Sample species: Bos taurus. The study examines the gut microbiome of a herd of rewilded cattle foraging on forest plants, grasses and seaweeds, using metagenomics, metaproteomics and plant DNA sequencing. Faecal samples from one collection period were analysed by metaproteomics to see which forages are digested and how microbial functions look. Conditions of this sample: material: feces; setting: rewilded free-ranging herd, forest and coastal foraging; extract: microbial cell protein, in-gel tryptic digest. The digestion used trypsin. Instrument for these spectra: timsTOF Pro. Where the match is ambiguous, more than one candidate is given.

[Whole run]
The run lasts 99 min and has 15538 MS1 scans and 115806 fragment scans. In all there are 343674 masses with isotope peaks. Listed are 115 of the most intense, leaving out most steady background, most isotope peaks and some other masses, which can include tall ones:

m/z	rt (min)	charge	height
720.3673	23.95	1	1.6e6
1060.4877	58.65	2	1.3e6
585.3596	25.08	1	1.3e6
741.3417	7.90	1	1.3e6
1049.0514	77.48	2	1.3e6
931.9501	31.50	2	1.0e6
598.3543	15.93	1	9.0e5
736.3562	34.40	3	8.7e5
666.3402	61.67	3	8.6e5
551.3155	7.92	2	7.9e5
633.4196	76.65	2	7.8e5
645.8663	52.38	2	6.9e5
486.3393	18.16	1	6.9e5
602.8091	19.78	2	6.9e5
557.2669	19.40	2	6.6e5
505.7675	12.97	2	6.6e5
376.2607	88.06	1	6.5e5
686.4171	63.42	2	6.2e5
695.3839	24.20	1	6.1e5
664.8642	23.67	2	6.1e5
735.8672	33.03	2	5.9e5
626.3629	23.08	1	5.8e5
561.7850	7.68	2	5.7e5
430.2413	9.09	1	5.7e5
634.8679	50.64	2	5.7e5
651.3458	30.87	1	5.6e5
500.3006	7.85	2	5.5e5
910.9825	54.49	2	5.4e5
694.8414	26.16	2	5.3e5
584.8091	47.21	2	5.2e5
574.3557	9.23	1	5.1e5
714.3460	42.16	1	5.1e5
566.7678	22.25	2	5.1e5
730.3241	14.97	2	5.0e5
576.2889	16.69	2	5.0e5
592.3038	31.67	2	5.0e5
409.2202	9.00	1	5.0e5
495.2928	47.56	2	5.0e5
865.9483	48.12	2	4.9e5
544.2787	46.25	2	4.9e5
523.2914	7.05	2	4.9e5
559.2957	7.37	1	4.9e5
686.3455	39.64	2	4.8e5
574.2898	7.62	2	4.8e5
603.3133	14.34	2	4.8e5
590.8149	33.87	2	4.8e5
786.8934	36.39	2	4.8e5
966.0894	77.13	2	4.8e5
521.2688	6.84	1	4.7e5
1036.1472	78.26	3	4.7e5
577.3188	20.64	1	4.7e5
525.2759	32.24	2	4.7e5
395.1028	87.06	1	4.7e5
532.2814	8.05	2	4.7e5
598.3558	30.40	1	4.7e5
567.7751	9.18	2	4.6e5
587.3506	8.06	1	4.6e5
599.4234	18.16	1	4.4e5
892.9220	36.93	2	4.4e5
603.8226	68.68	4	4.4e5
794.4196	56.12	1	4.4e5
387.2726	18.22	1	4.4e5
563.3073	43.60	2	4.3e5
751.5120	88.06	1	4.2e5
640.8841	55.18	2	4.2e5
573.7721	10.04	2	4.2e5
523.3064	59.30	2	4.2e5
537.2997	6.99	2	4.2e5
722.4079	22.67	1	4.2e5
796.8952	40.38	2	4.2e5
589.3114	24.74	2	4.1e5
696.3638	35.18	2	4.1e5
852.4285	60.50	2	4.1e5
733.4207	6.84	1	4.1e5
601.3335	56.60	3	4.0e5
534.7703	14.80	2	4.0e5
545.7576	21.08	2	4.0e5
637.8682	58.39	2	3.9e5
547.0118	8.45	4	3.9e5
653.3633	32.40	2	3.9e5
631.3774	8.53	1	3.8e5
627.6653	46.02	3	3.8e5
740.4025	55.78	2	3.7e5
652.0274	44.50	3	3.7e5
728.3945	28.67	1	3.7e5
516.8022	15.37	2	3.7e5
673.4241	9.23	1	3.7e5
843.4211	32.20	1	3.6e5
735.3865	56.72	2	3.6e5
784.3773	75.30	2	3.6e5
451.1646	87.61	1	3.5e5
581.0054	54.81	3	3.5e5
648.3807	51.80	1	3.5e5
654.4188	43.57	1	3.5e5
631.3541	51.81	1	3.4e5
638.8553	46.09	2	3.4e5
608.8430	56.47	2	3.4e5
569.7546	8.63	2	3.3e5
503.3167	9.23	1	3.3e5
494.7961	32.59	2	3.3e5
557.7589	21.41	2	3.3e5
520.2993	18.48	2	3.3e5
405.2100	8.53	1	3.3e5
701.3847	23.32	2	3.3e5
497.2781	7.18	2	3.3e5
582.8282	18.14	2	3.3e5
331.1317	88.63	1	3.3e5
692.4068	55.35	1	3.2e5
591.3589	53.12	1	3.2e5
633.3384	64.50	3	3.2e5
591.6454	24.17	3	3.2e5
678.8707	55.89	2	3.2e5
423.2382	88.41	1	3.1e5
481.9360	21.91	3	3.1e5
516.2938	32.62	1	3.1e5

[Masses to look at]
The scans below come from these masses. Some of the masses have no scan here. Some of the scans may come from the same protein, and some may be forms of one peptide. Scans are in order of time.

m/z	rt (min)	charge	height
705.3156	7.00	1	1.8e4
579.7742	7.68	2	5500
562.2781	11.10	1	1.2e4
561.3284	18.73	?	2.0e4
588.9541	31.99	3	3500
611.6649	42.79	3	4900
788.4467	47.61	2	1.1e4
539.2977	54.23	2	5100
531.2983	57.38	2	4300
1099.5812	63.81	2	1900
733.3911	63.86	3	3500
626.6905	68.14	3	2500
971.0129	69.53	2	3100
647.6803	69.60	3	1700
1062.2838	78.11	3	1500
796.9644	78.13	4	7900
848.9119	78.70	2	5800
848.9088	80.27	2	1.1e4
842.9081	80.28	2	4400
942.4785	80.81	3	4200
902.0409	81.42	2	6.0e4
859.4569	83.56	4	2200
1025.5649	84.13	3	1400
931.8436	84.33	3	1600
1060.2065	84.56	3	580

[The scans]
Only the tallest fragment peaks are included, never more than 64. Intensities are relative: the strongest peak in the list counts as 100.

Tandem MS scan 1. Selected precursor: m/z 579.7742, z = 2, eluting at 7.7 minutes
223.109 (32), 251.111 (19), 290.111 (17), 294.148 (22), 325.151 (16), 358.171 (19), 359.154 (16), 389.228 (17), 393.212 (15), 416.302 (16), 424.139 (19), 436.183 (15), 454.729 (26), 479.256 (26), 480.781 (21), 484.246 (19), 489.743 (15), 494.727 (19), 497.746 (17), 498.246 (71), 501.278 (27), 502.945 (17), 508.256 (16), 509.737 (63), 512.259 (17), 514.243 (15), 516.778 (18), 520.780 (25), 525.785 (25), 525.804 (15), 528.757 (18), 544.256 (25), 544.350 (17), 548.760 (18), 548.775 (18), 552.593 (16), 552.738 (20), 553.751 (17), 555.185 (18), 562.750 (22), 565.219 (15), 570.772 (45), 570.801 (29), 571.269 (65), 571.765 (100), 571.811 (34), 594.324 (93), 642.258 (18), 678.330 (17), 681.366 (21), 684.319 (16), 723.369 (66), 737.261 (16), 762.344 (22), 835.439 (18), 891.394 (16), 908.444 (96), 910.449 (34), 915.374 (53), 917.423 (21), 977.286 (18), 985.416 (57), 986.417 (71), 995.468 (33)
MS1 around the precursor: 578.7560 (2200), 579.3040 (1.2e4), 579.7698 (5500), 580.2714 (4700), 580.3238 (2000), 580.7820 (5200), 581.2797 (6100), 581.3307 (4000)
Call: YSGQEGDKFK
Reliability: high, 95%
Source protein: Protein S100-A2 (S100A2, P10462)
Fragment ions: 223.11 a2, 290.11 b3-H2O, 436.18 b4, 454.73 y8^2, 498.25 y9^2, 565.22 b5, 570.77 p-H2O^2, 571.27 p-NH3^2, 594.32 y5, 723.37 y6, 737.26 b7, 908.44 y8, 995.47 y9

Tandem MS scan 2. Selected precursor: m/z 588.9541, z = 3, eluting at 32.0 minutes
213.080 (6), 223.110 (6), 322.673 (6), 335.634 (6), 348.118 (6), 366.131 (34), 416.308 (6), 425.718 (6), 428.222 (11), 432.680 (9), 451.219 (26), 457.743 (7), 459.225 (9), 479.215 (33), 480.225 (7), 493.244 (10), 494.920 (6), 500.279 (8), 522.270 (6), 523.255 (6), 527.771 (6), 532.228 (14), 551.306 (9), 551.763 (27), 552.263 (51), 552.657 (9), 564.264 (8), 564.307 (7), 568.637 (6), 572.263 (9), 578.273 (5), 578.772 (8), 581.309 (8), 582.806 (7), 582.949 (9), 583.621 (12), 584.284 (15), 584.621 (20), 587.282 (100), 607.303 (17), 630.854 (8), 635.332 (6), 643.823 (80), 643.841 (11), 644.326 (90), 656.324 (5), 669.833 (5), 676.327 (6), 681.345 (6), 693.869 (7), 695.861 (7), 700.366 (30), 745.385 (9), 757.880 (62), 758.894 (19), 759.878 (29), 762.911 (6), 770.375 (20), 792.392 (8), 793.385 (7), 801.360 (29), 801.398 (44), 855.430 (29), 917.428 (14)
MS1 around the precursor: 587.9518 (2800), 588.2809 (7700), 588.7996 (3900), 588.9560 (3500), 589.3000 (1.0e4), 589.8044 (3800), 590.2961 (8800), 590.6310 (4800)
Call: YSDIIAGQFYGHTHR
Reliability: very high, 99%
Source protein: Cyclic GMP-AMP phosphodiesterase SMPDL3A (SMPDL3A, Q3ZC91)
Fragment ions: 223.11 a2, 348.12 b3-H2O, 366.13 b3, 451.22 a4, 459.23 y7^2, 479.22 b4, 523.26 y8^2, 551.76 y9^2, 578.27 y10-H2O^2, 578.77 y10-NH3^2, 582.95 p-H2O^3, 587.28 y10^2, 607.30 y5, 643.82 y11^2, 644.33 y11^2 M+1, 700.37 y12^2, 757.88 y13^2, 770.38 y6, 792.39 y14-H2O^2, 801.40 y14^2, 917.43 y7

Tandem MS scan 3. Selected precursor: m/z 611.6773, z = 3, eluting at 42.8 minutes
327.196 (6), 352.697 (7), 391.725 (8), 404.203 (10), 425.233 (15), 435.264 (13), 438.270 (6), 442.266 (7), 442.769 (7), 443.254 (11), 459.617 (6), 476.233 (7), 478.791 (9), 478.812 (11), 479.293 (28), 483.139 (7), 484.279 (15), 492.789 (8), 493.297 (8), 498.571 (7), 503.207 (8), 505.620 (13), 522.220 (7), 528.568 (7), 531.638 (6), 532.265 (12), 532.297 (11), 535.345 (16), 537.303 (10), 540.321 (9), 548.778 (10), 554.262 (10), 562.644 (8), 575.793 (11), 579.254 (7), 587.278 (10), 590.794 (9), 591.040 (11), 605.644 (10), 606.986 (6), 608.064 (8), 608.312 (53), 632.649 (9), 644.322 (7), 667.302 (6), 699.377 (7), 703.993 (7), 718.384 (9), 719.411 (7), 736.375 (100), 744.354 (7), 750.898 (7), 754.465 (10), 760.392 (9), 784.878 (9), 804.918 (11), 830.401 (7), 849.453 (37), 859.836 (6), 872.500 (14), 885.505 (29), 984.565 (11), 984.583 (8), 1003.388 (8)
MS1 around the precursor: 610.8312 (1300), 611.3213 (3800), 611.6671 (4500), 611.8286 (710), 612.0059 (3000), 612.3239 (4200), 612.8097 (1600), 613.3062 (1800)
Call: EKVVTTLNVIQAQYAR
Reliability: high, 90%
Source protein: Unconventional myosin-Ia (MYO1A, P10568)
Fragment ions: 425.23 y7^2, 438.27 b4-H2O, 443.25 b8^2, 484.28 b9-NH3^2, 492.79 b9^2, 540.32 b10-H2O^2, 608.31 y5, 736.38 y6, 849.45 y7, 885.51 b8, 984.57 b9

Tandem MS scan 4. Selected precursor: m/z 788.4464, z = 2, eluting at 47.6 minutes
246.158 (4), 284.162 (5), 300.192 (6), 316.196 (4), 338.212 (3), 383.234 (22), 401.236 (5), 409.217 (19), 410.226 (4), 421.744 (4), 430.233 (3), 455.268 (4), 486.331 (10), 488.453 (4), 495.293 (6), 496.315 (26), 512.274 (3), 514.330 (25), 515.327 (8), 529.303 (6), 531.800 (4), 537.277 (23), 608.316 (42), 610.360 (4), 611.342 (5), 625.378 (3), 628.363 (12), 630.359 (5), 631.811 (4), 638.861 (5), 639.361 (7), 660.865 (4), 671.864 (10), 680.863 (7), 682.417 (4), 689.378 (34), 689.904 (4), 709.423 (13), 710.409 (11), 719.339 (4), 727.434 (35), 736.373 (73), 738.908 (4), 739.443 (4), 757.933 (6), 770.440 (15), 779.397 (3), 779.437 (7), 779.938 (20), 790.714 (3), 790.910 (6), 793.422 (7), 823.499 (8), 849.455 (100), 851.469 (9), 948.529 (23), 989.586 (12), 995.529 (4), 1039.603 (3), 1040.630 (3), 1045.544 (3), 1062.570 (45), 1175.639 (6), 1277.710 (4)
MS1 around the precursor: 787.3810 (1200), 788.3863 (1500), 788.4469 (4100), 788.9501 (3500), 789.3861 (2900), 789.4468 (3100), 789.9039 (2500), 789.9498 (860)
Against scan 3, this peptide measures about 257.13 Da lighter. Shared peaks include scan 3's y5, y6 and y7. Shifted by that mass: that scan's b8 to 628.36 (b6 here), b9 to 727.43 (b7 here).
Call: VVTTLNVIQAQYAR
Reliability: very high, 99%
Source protein: Unconventional myosin-Ia (MYO1A, P10568)
Fragment ions: 246.16 y2, 300.19 b3, 383.23 b4-H2O, 401.24 b4, 409.22 y3, 486.33 a5, 496.32 b5-H2O, 514.33 b5, 537.28 y4, 608.32 y5, 610.36 b6-H2O, 611.34 b6-NH3, 628.36 b6, 638.86 y11^2, 639.36 y11^2 M+1, 680.86 y12-NH3^2, 689.38 y12^2, 709.42 b7-H2O, 710.41 b7-NH3, 719.34 y6-NH3, 727.43 b7, 736.37 y6, 738.91 y13^2, 779.44 p-H2O^2, 779.94 p-NH3^2, 823.50 b8-NH3, 849.46 y7, 948.53 y8, 1039.60 b10, 1045.54 y9-NH3, 1062.57 y9, 1175.64 y10

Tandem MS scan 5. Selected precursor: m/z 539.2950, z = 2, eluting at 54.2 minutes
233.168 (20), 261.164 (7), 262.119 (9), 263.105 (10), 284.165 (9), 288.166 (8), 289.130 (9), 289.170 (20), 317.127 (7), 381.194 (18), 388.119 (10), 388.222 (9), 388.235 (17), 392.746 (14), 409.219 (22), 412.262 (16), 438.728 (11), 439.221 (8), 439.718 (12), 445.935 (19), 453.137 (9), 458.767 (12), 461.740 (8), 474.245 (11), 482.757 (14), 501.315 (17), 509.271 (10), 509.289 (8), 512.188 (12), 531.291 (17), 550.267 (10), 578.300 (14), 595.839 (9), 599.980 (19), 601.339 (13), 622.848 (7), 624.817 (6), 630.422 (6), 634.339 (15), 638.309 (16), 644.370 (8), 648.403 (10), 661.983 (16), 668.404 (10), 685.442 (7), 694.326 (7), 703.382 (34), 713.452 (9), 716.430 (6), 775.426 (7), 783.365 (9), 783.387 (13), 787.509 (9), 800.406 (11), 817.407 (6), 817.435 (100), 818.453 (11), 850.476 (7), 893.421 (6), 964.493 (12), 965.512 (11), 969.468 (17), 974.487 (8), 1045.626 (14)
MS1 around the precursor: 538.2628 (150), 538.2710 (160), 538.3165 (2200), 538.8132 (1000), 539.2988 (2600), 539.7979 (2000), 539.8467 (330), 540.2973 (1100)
Call: LFNW(+15.99)LVNR
Reliability: high, 90%
Source protein: Unconventional myosin-Ia (MYO1A, P10568)
Fragment ions: 233.17 a2, 261.16 b2, 388.24 y3, 409.22 y6^2, 474.25 y7-NH3^2, 482.76 y7^2, 501.32 y4, 703.38 y5, 800.41 y6-NH3, 817.44 y6, 964.49 y7

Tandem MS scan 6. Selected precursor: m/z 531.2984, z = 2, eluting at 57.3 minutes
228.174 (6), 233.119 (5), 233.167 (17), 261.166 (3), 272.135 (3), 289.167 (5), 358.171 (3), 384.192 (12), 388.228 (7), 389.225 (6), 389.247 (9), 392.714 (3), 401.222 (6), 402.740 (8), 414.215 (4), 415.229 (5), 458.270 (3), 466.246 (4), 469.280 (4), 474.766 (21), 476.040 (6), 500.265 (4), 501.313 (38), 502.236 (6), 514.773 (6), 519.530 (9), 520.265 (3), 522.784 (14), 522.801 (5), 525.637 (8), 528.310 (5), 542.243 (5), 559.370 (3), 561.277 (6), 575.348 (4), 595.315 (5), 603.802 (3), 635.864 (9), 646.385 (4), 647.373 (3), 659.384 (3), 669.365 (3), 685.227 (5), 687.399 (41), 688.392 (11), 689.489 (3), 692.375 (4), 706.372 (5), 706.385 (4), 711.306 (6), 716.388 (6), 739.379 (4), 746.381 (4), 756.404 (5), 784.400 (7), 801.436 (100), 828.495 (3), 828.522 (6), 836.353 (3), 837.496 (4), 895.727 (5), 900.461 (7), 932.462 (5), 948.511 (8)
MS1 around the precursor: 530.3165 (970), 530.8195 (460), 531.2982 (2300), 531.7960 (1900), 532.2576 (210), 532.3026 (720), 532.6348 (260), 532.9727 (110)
Against scan 5, this peptide measures about 15.99 Da lighter. Recurring here: that scan's y3 and y4. Moved by the same mass, divided by the ion's charge: scan 5's y5 to 687.40, y6 to 801.44, y6^2 to 401.22, y7 to 948.51.
Call: LFNWLVNR
Reliability: very high, 99%
Source protein: Unconventional myosin-Ia (MYO1A, P10568)
Fragment ions: 233.17 a2, 272.14 y2-NH3, 289.17 y2, 358.17 b3-NH3, 388.23 y3, 392.71 y6-NH3^2, 401.22 y6^2, 414.22 int(NWL), 466.25 y7-NH3^2, 501.31 y4, 522.78 p-NH3^2, 561.28 b4, 687.40 y5, 756.40 b6-NH3, 784.40 y6-NH3, 801.44 y6, 948.51 y7

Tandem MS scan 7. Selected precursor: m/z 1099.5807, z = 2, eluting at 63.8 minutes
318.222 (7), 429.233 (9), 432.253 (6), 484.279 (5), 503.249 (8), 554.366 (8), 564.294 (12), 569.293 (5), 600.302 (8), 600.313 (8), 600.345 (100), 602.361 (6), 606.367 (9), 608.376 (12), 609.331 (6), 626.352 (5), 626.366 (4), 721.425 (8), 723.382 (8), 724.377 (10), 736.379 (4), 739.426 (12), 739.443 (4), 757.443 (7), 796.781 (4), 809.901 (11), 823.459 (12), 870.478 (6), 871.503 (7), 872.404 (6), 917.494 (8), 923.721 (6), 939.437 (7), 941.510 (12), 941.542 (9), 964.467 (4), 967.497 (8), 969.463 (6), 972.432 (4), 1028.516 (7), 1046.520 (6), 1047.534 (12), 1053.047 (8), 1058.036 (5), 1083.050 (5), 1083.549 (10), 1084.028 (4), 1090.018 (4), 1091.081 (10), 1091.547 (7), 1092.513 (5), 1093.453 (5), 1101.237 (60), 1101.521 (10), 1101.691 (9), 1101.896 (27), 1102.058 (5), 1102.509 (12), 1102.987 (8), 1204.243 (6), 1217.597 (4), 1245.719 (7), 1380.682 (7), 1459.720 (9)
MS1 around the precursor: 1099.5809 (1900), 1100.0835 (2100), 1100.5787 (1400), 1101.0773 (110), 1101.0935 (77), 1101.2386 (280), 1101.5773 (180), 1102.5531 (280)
Call: LGNVELINEFQANGVPASGIR
Reliability: high, 90%
Source protein: Unconventional myosin-Ia (MYO1A, P10568)
Fragment ions: 432.25 y4, 600.31 y12-NH3^2, 600.35 y6, 609.33 b6-NH3, 626.35 b6, 721.43 b7-H2O, 739.43 b7, 870.48 y9, 941.51 y10, 1091.08 p-NH3^2, 1459.72 y14

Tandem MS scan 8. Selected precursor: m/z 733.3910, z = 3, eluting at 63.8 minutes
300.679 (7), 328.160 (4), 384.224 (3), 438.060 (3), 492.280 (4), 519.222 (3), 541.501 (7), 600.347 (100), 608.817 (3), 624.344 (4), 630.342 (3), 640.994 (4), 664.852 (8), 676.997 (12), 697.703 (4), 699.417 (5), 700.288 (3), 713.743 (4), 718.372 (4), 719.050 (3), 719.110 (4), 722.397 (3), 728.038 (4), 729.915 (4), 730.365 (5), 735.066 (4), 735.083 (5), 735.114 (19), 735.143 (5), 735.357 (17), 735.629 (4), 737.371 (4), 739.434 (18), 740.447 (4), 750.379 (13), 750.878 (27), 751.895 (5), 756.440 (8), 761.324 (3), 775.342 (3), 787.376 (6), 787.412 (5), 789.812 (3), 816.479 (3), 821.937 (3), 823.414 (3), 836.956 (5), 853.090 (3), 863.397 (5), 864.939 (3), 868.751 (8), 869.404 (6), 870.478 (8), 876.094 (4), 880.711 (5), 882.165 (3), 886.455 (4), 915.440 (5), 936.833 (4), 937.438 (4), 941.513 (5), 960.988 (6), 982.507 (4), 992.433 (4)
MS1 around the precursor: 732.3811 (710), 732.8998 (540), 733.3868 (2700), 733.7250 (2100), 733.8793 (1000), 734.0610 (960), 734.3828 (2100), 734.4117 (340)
The same neutral mass as scan 7, at another charge and at about the same time. Recurring here: that scan's b7, y6, y9 and y10.
Call: LGNVELINEFQANGVPASGIR
Reliability: high, 90%
Source protein: Unconventional myosin-Ia (MYO1A, P10568)
Fragment ions: 300.68 y6^2, 384.22 b4, 519.22 int(NEFQ), 600.35 y6, 608.82 y12^2, 699.42 y7, 722.40 b7-NH3, 730.37 y14^2, 739.43 b7, 756.44 y8, 870.48 y9, 941.51 y10, 982.51 b9

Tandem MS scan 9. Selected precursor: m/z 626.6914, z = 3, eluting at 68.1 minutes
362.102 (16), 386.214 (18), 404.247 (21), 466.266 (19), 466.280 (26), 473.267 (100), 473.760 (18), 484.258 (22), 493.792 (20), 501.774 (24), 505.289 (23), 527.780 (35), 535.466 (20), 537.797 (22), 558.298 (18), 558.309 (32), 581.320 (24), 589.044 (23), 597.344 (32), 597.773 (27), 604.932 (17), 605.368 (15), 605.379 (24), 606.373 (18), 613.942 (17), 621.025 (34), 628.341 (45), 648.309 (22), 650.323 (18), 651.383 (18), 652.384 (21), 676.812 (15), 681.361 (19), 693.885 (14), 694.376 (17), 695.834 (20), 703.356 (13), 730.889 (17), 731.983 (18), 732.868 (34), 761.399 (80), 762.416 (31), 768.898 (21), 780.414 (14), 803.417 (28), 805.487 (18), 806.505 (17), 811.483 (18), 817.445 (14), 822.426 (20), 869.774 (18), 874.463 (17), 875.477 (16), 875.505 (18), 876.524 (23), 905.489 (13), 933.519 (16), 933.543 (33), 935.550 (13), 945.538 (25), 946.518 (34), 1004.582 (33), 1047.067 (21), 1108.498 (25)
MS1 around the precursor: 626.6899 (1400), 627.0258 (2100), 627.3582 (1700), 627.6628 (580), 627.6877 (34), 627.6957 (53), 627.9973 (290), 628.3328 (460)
Call: KFM(+15.99)PAGLIAGASLLM(+15.99)VVK
Reliability: very high, 99%
Source protein: Transmembrane protein 14C (TMEM14C, Q3ZCI1)
Fragment ions: 473.27 b9^2, 493.79 y10-H2O^2, 501.77 b10^2, 605.37 y5, 621.03 p-NH3^3, 628.34 b13-H2O^2, 648.31 b6, 693.89 b14^2, 761.40 b7, 805.49 y7, 875.48 y17^2, 876.52 y8, 933.54 y9, 945.54 b9, 1004.58 y10

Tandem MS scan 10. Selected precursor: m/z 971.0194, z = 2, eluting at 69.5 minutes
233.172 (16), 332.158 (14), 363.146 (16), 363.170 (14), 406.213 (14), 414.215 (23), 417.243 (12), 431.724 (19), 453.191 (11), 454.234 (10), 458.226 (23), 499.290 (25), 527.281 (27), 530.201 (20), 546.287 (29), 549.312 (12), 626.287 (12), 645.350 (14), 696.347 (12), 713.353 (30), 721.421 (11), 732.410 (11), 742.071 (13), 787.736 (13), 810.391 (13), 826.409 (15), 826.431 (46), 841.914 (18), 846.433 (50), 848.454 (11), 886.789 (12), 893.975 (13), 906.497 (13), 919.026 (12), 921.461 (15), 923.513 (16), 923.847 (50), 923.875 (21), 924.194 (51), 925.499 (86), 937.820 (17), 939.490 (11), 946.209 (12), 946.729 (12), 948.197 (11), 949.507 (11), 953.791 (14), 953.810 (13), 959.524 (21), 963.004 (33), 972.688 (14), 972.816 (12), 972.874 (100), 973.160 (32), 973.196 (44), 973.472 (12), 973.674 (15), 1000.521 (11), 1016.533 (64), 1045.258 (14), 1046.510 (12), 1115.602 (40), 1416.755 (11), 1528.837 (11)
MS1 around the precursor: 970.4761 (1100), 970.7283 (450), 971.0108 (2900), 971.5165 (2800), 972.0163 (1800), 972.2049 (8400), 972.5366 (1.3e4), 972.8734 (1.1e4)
Call: GVQEIGELVGLNSVELER
Reliability: very high, 99%
Source protein: Unconventional myosin-Ia (MYO1A, P10568)
Fragment ions: 417.24 y3, 499.29 a5, 527.28 b5, 546.29 y4, 645.35 y5, 713.35 b7, 826.43 b8, 846.43 y7, 925.50 b9, 959.52 y8, 1016.53 y9, 1115.60 y10

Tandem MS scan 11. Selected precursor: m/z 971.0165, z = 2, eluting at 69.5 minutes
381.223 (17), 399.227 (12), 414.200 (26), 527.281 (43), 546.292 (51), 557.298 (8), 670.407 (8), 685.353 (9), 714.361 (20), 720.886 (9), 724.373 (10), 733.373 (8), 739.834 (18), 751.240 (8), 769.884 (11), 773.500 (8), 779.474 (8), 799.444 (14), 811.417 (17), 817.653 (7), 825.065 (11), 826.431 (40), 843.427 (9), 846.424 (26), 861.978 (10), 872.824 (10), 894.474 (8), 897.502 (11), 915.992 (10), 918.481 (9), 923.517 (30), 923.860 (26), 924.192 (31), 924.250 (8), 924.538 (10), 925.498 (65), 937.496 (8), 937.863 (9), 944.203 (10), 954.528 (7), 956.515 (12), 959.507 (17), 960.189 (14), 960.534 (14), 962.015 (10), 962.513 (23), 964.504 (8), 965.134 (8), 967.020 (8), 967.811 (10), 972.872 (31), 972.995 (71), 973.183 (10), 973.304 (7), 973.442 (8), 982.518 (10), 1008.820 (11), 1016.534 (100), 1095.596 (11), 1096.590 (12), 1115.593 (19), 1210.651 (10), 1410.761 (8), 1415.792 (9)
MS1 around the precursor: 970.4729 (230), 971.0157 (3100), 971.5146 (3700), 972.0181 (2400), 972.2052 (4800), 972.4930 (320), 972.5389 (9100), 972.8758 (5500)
Same precursor as scan 10 and at about the same time. Recurring here: that scan's b5, b8, b9, y4, y7, y8, y9 and y10.
Call: GVQEIGELVGLNSVELER
Reliability: high, 90%
Source protein: Unconventional myosin-Ia (MYO1A, P10568)
Fragment ions: 399.23 y3-H2O, 414.20 b4, 527.28 b5, 546.29 y4, 826.43 b8, 846.42 y7, 897.50 a9, 925.50 b9, 954.53 a10, 959.51 y8, 962.02 p-H2O^2, 962.51 p-NH3^2, 964.50 b10-H2O, 982.52 b10, 1016.53 y9, 1095.60 b11, 1096.59 b11 M+1, 1115.59 y10

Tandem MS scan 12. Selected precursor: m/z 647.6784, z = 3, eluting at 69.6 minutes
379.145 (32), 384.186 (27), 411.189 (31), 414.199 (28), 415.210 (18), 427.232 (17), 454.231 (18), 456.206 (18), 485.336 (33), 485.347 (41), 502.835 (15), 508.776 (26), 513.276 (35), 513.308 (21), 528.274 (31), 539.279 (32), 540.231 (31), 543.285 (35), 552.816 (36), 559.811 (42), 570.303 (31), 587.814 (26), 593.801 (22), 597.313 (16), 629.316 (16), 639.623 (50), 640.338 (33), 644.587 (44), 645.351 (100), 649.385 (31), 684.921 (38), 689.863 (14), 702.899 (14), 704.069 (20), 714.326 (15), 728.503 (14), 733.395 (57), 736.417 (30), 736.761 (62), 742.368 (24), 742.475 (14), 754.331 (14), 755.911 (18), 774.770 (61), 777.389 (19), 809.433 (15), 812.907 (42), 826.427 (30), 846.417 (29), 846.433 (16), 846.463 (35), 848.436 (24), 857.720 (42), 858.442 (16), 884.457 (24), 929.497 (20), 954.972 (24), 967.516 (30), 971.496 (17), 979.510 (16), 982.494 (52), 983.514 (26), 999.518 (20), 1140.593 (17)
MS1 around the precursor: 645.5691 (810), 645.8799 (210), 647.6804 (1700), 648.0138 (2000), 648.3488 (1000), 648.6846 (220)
The same neutral mass as scan 11, in a different charge state and at about the same time. Recurring here: that scan's b4, b8 and y7.
Call: GVQEIGELVGLNSVELER
Reliability: high, 90%
Source protein: Unconventional myosin-Ia (MYO1A, P10568)
Fragment ions: 414.20 b4, 415.21 y7-NH3^2, 508.78 y9^2, 528.27 y4-H2O, 645.35 y5, 755.91 y14-NH3^2, 826.43 b8, 846.43 y7, 884.46 y16-NH3^2, 999.52 y9-NH3

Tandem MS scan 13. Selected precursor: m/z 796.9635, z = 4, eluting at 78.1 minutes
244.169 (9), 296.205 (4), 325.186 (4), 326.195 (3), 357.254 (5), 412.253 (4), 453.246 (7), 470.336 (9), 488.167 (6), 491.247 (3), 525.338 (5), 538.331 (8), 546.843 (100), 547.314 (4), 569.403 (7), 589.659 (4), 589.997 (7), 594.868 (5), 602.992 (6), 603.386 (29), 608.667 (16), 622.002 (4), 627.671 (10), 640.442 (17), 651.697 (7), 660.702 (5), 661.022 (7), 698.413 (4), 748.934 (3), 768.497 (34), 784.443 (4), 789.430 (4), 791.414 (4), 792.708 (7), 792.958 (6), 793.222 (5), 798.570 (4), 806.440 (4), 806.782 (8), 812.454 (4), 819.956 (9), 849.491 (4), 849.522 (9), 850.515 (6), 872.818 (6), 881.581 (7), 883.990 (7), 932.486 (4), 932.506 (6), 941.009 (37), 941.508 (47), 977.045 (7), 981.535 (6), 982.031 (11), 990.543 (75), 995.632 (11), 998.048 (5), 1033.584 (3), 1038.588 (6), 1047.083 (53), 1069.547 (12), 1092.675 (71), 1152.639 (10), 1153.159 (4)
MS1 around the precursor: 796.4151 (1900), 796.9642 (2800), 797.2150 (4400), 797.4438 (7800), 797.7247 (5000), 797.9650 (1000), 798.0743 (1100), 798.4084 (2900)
Call: NDEELNKLLGKVTIAQGGVLPNIQAVLLPK
Reliability: very high, 99%
Source protein: Histone H2A type 2-C (H2AC20, A1A4R1) (or a close relative)
Fragment ions: 244.17 y2, 325.19 int(LPN), 357.25 y3, 412.25 int(IQAV), 453.25 int(PNIQ), 470.34 y4, 488.17 b4, 538.33 y10-NH3^2, 546.84 y10^2, 569.40 y5, 589.66 b16^3, 590.00 b16^3 M+1, 594.87 y11-NH3^2, 603.39 y11^2, 608.67 b17^3, 627.67 b18^3, 640.44 y6, 660.70 b19^3, 768.50 y7, 784.44 b14^2, 792.71 p-NH3^4, 792.96 p-NH3^4 M+1, 806.44 b23^3, 806.78 b23^3 M+1, 819.96 b15^2, 872.82 b25^3, 881.58 y8, 883.99 b16^2, 932.49 b18-NH3^2, 941.01 b18^2, 941.51 b18^2 M+1, 981.54 b19-H2O^2, 982.03 b19-NH3^2, 990.54 b19^2, 995.63 y9, 1038.59 b20-NH3^2, 1047.08 b20^2, 1069.55 b9, 1092.68 y10, 1152.64 b22^2

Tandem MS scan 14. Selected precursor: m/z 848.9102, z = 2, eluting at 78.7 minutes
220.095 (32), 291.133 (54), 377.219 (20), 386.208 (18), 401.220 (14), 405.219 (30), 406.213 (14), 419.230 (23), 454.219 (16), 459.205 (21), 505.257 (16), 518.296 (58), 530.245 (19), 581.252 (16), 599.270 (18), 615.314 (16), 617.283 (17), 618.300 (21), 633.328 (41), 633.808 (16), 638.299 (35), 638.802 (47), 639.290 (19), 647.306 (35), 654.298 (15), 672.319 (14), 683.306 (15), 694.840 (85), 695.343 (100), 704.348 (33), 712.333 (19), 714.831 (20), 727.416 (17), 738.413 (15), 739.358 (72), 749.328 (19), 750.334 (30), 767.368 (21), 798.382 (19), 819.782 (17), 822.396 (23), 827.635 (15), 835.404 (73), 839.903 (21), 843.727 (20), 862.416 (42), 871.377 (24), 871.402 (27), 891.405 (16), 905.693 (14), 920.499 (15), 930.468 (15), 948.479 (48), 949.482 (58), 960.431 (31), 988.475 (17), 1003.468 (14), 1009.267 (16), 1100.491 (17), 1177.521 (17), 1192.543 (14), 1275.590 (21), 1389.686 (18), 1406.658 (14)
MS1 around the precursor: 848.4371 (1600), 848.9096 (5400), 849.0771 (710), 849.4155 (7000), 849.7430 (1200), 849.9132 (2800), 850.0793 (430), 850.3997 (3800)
Call: VSAFIDW(+15.99)IDETIASN
Reliability: high, 90%
Source protein: Proproteinase E (P05805)
Fragment ions: 220.10 y2, 291.13 y3, 377.22 a4, 386.21 y4-H2O, 405.22 b4, 419.23 int(SAFI), 459.21 int(IDET), 505.26 y5, 518.30 b5, 615.31 b6-H2O, 617.28 y6-NH3, 633.33 b6, 749.33 y7, 835.40 b7, 839.90 p-H2O^2, 862.42 y8, 930.47 b8-H2O, 948.48 b8, 1192.54 b10, 1275.59 b11-H2O, 1406.66 b12

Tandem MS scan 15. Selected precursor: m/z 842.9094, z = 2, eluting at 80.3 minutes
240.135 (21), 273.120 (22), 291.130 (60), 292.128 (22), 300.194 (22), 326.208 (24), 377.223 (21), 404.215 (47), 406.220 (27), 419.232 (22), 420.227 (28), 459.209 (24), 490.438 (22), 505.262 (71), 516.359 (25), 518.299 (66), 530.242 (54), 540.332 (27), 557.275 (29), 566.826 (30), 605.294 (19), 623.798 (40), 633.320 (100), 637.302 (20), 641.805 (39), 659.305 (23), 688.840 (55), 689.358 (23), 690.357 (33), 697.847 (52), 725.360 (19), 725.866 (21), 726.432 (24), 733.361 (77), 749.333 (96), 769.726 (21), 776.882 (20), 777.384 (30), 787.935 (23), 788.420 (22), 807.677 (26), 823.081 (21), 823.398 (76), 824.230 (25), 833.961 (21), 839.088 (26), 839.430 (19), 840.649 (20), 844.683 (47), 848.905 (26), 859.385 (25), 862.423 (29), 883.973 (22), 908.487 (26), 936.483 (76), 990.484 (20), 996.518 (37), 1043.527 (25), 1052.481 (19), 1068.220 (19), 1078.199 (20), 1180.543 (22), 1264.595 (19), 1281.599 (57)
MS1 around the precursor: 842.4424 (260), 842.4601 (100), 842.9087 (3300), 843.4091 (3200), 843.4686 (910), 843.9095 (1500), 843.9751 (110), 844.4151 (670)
Compared with scan 14, this peptide measures about 12.00 Da lighter. Recurring here: scan 14's b5, b6, y3, y5, y7 and y8. Shifted by that mass: that scan's b7 to 823.40, b8 to 936.48, b10 to 1180.54.
Call: VSAFIDW(+3.99)IDETIASN
Reliability: high, 90%
Source protein: Proproteinase E (P05805)
Fragment ions: 240.14 b3-H2O, 273.12 y3-H2O, 291.13 y3, 404.22 y4, 419.23 int(SAFI), 459.21 int(IDET), 505.26 y5, 518.30 b5, 633.32 b6, 749.33 y7, 823.40 b7, 862.42 y8, 908.49 a8, 936.48 b8, 1052.48 y9, 1180.54 b10, 1281.60 b11

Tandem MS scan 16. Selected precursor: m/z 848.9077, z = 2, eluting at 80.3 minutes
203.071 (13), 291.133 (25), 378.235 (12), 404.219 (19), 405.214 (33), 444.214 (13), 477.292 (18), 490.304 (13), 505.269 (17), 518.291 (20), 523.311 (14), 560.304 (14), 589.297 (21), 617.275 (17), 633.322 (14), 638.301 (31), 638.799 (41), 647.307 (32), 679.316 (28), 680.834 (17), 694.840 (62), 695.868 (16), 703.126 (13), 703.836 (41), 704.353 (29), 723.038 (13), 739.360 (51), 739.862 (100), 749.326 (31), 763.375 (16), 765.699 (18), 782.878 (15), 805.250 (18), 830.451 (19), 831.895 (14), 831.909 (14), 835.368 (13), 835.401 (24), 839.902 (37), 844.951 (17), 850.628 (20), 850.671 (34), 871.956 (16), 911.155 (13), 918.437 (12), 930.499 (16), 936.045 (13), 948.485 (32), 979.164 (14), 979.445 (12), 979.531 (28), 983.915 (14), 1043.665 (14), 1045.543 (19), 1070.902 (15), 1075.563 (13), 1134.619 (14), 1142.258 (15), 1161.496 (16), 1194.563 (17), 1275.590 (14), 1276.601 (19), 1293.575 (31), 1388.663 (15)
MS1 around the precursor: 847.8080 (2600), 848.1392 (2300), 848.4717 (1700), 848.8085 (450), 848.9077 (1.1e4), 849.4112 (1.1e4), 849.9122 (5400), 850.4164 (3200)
The same precursor as scan 14, but 2 min later. The peaks in common include scan 14's b4, b5, b6, b7, b8, y3, y5 and y7.
Call: VSAFIDW(+15.99)IDETIASN
Reliability: high, 90%
Source protein: Proproteinase E (P05805)
Fragment ions: 291.13 y3, 404.22 y4, 405.21 b4, 490.30 a5, 505.27 y5, 518.29 b5, 617.28 y6-NH3, 633.32 b6, 749.33 y7, 835.40 b7, 839.90 p-H2O^2, 948.49 b8, 1161.50 y10-H2O, 1275.59 b11-H2O, 1276.60 b11-H2O M+1, 1293.58 b11, 1388.66 b12-H2O

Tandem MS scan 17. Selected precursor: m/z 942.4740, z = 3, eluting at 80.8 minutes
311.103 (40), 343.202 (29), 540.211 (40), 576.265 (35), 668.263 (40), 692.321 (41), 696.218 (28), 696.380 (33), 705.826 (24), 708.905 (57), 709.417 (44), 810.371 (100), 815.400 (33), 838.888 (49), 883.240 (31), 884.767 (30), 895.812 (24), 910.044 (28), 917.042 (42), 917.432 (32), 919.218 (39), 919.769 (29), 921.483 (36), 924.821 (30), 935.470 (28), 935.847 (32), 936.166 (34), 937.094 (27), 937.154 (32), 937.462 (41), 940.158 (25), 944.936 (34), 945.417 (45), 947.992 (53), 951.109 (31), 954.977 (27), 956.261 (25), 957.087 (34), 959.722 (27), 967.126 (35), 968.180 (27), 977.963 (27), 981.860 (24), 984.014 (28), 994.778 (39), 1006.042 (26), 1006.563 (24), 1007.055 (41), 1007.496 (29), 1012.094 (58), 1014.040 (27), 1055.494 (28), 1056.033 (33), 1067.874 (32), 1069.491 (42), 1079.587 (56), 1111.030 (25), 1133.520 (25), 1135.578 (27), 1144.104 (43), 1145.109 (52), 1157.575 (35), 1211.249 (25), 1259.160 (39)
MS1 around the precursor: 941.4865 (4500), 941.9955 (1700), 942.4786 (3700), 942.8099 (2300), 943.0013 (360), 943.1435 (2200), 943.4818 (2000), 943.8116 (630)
Call: YM(+15.99)DIEFDFKGFPLGGVITNYLLEK
Reliability: high, 90%
Source protein: Unconventional myosin-Ia (MYO1A, P10568)
Fragment ions: 311.10 b2, 668.26 b5, 708.91 y13^2, 810.37 b13^2, 838.89 b14^2, 1006.04 y18^2, 1079.59 y19^2, 1135.58 y20-NH3^2, 1144.10 y20^2

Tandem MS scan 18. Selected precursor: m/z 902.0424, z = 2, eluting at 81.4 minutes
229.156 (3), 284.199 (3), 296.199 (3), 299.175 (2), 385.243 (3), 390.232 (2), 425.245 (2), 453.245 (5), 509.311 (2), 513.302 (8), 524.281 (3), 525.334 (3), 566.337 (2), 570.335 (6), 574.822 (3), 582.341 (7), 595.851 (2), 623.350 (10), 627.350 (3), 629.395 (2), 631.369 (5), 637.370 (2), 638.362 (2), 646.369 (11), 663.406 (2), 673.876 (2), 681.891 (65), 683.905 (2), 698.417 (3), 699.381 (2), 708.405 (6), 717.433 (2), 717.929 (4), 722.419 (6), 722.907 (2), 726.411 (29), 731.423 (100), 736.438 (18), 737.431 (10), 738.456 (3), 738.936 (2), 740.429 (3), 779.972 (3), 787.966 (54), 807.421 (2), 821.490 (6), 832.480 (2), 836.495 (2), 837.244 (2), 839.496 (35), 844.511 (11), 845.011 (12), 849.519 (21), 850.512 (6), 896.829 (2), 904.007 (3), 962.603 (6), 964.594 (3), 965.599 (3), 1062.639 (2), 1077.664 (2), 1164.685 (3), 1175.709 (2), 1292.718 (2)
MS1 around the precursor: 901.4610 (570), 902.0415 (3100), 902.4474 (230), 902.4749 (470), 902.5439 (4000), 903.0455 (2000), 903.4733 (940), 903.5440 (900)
Call: VTIAQGGVLPNIQAVLLP
Reliability: high, 90%
Source protein: Histone H2A type 2-C (H2AC20, A1A4R1) (or a close relative)
Fragment ions: 229.16 y2, 284.20 int(AVL), 296.20 b3-H2O, 385.24 b4, 453.25 int(PNIQ), 513.30 b5, 524.28 int(PNIQA), 570.34 b6, 623.35 int(PNIQAV), 627.35 b7, 698.42 a8, 708.41 b8-H2O, 726.41 b8, 821.49 b9-H2O, 839.50 b9, 850.51 y8-NH3, 964.59 y9, 965.60 y9 M+1, 1077.66 y10

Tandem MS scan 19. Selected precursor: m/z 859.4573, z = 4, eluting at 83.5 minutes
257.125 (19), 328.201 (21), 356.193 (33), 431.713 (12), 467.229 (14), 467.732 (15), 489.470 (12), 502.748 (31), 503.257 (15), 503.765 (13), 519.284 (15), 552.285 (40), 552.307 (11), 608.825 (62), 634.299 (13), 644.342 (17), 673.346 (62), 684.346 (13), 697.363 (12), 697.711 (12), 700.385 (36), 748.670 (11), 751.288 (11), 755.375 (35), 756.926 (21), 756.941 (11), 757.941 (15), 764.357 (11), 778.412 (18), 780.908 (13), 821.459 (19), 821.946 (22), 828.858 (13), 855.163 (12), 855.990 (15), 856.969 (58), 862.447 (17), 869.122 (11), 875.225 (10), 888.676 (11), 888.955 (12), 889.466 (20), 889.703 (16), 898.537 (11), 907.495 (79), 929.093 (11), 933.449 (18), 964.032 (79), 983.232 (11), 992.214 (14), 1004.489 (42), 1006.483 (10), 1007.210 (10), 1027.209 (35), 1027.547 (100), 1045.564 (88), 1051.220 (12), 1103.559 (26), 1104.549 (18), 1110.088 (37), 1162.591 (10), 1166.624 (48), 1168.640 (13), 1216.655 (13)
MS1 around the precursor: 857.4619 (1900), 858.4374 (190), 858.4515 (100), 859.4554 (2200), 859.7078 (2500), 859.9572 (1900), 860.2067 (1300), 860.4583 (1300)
Call: VGAGAPVYM(+15.99)AAVLEYLTAEILELAGNAARDNKK
Reliability: high, 90%
Source protein: Histone H2A type 2-C (H2AC20, A1A4R1)
Fragment ions: 257.13 int(NAA), 328.20 a5, 356.19 b5, 519.28 int(LEYL), 552.31 b7, 697.36 b8-H2O, 700.39 y13^2, 756.93 y14^2, 821.46 y15^2, 856.97 y16^2, 907.50 y17^2, 933.45 b10, 964.03 y18^2, 1004.49 b11, 1027.21 y28^3, 1027.55 y28^3 M+1, 1045.56 y19^2, 1103.56 b12, 1110.09 y20^2, 1166.62 y21^2, 1216.66 b13

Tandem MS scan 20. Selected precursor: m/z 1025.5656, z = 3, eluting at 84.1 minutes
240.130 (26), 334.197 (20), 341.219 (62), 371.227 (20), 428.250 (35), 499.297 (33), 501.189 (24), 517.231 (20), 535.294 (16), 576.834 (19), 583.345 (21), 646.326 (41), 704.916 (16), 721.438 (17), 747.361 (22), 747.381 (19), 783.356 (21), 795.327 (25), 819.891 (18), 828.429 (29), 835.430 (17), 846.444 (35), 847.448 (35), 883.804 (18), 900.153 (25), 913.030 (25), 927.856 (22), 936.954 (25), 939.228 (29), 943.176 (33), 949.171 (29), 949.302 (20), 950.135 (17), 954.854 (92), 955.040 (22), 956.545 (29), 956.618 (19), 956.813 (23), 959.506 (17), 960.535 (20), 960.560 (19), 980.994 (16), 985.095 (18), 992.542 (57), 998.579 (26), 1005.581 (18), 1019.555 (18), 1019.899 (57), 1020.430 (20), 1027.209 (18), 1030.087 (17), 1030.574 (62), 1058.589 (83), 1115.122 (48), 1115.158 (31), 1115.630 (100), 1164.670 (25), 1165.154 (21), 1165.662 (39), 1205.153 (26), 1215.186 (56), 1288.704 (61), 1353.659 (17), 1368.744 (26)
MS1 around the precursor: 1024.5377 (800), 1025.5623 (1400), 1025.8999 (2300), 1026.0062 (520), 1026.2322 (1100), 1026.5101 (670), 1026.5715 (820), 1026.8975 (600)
Call: VLQSAM(+15.99)TVIGFSDEEIRQVLEVAALVLK
Reliability: high, 90%
Source protein: Unconventional myosin-Ia (MYO1A, P10568)
Fragment ions: 341.22 b3, 371.23 int(TVIG), 428.25 b4, 499.30 b5, 646.33 b6, 747.36 b7, 828.43 b8-H2O, 846.44 b8, 847.45 b8 M+1, 913.03 y16^2, 954.85 y26^3, 956.55 y17^2, 992.54 y27^3, 1019.56 p-H2O^3, 1019.90 p-NH3^3, 1030.09 y18^2, 1058.59 y19^2, 1115.12 y20^2, 1115.63 y20^2 M+1, 1164.67 y21^2, 1215.19 y22^2, 1288.70 y23^2

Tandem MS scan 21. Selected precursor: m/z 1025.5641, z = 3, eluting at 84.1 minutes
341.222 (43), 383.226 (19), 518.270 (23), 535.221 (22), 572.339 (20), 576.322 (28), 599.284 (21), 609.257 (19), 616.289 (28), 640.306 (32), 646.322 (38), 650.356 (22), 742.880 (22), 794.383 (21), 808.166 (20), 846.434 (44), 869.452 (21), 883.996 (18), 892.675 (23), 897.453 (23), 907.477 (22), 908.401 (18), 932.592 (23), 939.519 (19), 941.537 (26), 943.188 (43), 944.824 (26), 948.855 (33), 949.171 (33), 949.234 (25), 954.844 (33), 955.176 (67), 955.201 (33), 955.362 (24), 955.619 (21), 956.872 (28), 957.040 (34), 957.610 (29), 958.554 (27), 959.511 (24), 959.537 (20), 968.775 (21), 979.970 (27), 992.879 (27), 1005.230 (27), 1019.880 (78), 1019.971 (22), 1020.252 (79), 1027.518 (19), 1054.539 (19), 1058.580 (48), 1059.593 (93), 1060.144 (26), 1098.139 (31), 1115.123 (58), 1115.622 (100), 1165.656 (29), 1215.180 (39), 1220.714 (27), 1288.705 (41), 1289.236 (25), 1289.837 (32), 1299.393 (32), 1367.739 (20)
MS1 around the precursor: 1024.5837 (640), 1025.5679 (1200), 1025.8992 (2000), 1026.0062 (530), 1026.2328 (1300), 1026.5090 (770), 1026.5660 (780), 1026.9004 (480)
The same precursor as scan 20 and at about the same time. Shared peaks include that scan's b3, b6, b8, y19^2, y20^2, y22^2, y23^2 and y26^3.
Call: VLQSAM(+15.99)TVIGFSDEEIRQVLEVAALVLK
Reliability: low, 60%
Runners-up: anything else (low, 40%)
Source protein: Unconventional myosin-Ia (MYO1A, P10568), if the peptide is right
Fragment ions: 341.22 b3, 646.32 b6, 846.43 b8, 954.84 y26^3, 955.18 y26^3 M+1, 955.62 y9, 959.51 b9, 1019.88 p-NH3^3, 1058.58 y19^2, 1115.12 y20^2, 1115.62 y20^2 M+1, 1215.18 y22^2, 1288.71 y23^2, 1367.74 y25^2

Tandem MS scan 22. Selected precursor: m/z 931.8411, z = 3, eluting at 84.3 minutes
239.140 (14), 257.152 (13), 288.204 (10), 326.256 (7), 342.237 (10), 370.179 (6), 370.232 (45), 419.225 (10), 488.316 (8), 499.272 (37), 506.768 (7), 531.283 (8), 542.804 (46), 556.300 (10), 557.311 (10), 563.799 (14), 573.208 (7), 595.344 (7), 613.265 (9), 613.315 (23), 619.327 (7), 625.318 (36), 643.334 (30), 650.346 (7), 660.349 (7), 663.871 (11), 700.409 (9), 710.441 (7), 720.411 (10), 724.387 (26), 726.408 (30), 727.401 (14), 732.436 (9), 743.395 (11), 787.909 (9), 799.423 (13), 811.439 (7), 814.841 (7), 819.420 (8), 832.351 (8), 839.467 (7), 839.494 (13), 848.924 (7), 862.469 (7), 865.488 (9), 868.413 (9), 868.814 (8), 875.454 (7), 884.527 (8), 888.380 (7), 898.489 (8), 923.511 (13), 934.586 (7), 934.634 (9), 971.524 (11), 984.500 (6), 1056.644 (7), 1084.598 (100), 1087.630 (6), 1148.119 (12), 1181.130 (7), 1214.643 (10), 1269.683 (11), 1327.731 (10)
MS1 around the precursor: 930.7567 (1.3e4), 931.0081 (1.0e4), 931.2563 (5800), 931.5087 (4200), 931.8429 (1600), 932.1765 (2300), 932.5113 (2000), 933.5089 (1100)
Call: (+42.01)-TLLEGSVGVEDLVLLEPLEQESLIR
Reliability: very high, 99%
Source protein: Unconventional myosin-Ia (MYO1A, P10568)
Fragment ions: 239.14 b2-H2O, 257.15 b2, 288.20 y2, 342.24 a3, 370.23 b3, 488.32 y4, 499.27 b4, 542.80 y9^2, 556.30 b5, 625.32 b6-H2O, 643.33 b6, 663.87 y11^2, 720.41 y12^2, 724.39 b7-H2O, 727.40 y6-H2O, 799.42 b8, 898.49 b9, 1084.60 y9, 1148.12 y21^2

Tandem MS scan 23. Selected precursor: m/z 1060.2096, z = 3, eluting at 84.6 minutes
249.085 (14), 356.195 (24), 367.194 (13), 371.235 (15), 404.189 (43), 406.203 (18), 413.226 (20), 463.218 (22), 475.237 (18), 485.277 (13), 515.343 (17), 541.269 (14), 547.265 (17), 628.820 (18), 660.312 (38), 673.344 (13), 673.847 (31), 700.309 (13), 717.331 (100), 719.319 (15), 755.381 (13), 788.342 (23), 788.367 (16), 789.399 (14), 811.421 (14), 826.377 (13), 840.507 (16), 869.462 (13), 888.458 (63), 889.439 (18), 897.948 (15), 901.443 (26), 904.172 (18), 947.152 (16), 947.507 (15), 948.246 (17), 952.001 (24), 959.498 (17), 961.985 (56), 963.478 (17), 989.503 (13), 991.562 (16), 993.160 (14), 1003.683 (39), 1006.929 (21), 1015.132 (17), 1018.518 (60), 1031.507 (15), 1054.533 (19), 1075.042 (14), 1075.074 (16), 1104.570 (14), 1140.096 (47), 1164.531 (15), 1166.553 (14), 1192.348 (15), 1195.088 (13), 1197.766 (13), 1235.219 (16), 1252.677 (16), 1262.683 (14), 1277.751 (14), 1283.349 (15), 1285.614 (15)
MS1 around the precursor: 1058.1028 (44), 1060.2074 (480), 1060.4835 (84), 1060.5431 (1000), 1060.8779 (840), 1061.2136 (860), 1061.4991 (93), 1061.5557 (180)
Call: VGAGAPVYM(+15.99)AAVLEYLTAEILELAGNAARDN
Reliability: low, 55%
Runners-up: anything else (low, 45%)
Source protein: Histone H2A type 2-C (H2AC20, A1A4R1), if the peptide is right
Fragment ions: 356.20 b5, 404.19 y3, 413.23 int(NAAR), 660.31 y6, 700.31 y7-NH3, 717.33 y7, 788.37 y8, 901.44 y9, 1054.53 p-NH3^3

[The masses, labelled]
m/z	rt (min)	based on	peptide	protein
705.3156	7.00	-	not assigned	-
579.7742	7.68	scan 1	YSGQEGDKFK	S100A2
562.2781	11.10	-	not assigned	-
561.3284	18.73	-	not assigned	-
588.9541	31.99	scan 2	YSDIIAGQFYGHTHR	SMPDL3A
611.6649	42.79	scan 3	EKVVTTLNVIQAQYAR	MYO1A
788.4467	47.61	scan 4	VVTTLNVIQAQYAR	MYO1A
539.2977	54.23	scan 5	LFNW(+15.99)LVNR	MYO1A
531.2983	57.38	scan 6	LFNWLVNR	MYO1A
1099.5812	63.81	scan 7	LGNVELINEFQANGVPASGIR	MYO1A
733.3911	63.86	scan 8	LGNVELINEFQANGVPASGIR	MYO1A
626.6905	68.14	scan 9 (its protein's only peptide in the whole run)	KFM(+15.99)PAGLIAGASLLM(+15.99)VVK	TMEM14C (rests on one peptide)
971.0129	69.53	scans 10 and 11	GVQEIGELVGLNSVELER	MYO1A
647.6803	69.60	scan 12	GVQEIGELVGLNSVELER	MYO1A
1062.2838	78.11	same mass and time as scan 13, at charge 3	NDEELNKLLGKVTIAQGGVLPNIQAVLLPK	H2AC20 (or a close relative)
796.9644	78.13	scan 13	NDEELNKLLGKVTIAQGGVLPNIQAVLLPK	H2AC20 (or a close relative)
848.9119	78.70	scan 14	VSAFIDW(+15.99)IDETIASN	Proproteinase E (P05805)
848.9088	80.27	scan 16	VSAFIDW(+15.99)IDETIASN	Proproteinase E (P05805)
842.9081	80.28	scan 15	VSAFIDW(+3.99)IDETIASN	Proproteinase E (P05805)
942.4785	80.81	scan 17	YM(+15.99)DIEFDFKGFPLGGVITNYLLEK	MYO1A
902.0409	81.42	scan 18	VTIAQGGVLPNIQAVLLP	H2AC20 (or a close relative)
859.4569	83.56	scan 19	VGAGAPVYM(+15.99)AAVLEYLTAEILELAGNAARDNKK	H2AC20
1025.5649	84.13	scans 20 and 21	VLQSAM(+15.99)TVIGFSDEEIRQVLEVAALVLK	MYO1A
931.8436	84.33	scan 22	(+42.01)-TLLEGSVGVEDLVLLEPLEQESLIR	MYO1A
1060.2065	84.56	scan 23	VGAGAPVYM(+15.99)AAVLEYLTAEILELAGNAARDN (uncertain)	H2AC20, if the peptide is right

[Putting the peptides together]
- Scans 3, 4, 5, 6, 7, 8, 10, 11, 12, 17, 20 and 22: 8 peptides of Unconventional myosin-Ia (MYO1A, P10568). These scans cover residues 2-26, 162-185, 246-294, 298-315, 327-342 and 353-360 of its 1043 residues. Scan 21 may belong here too.
- Scans 13, 18 and 19: 3 peptides of Histone H2A type 2-C (H2AC20, A1A4R1). These scans cover residues 44-76 and 90-119 of its 129 residues. 2 of the peptides could also come from a close relative. Scan 23 may belong here too.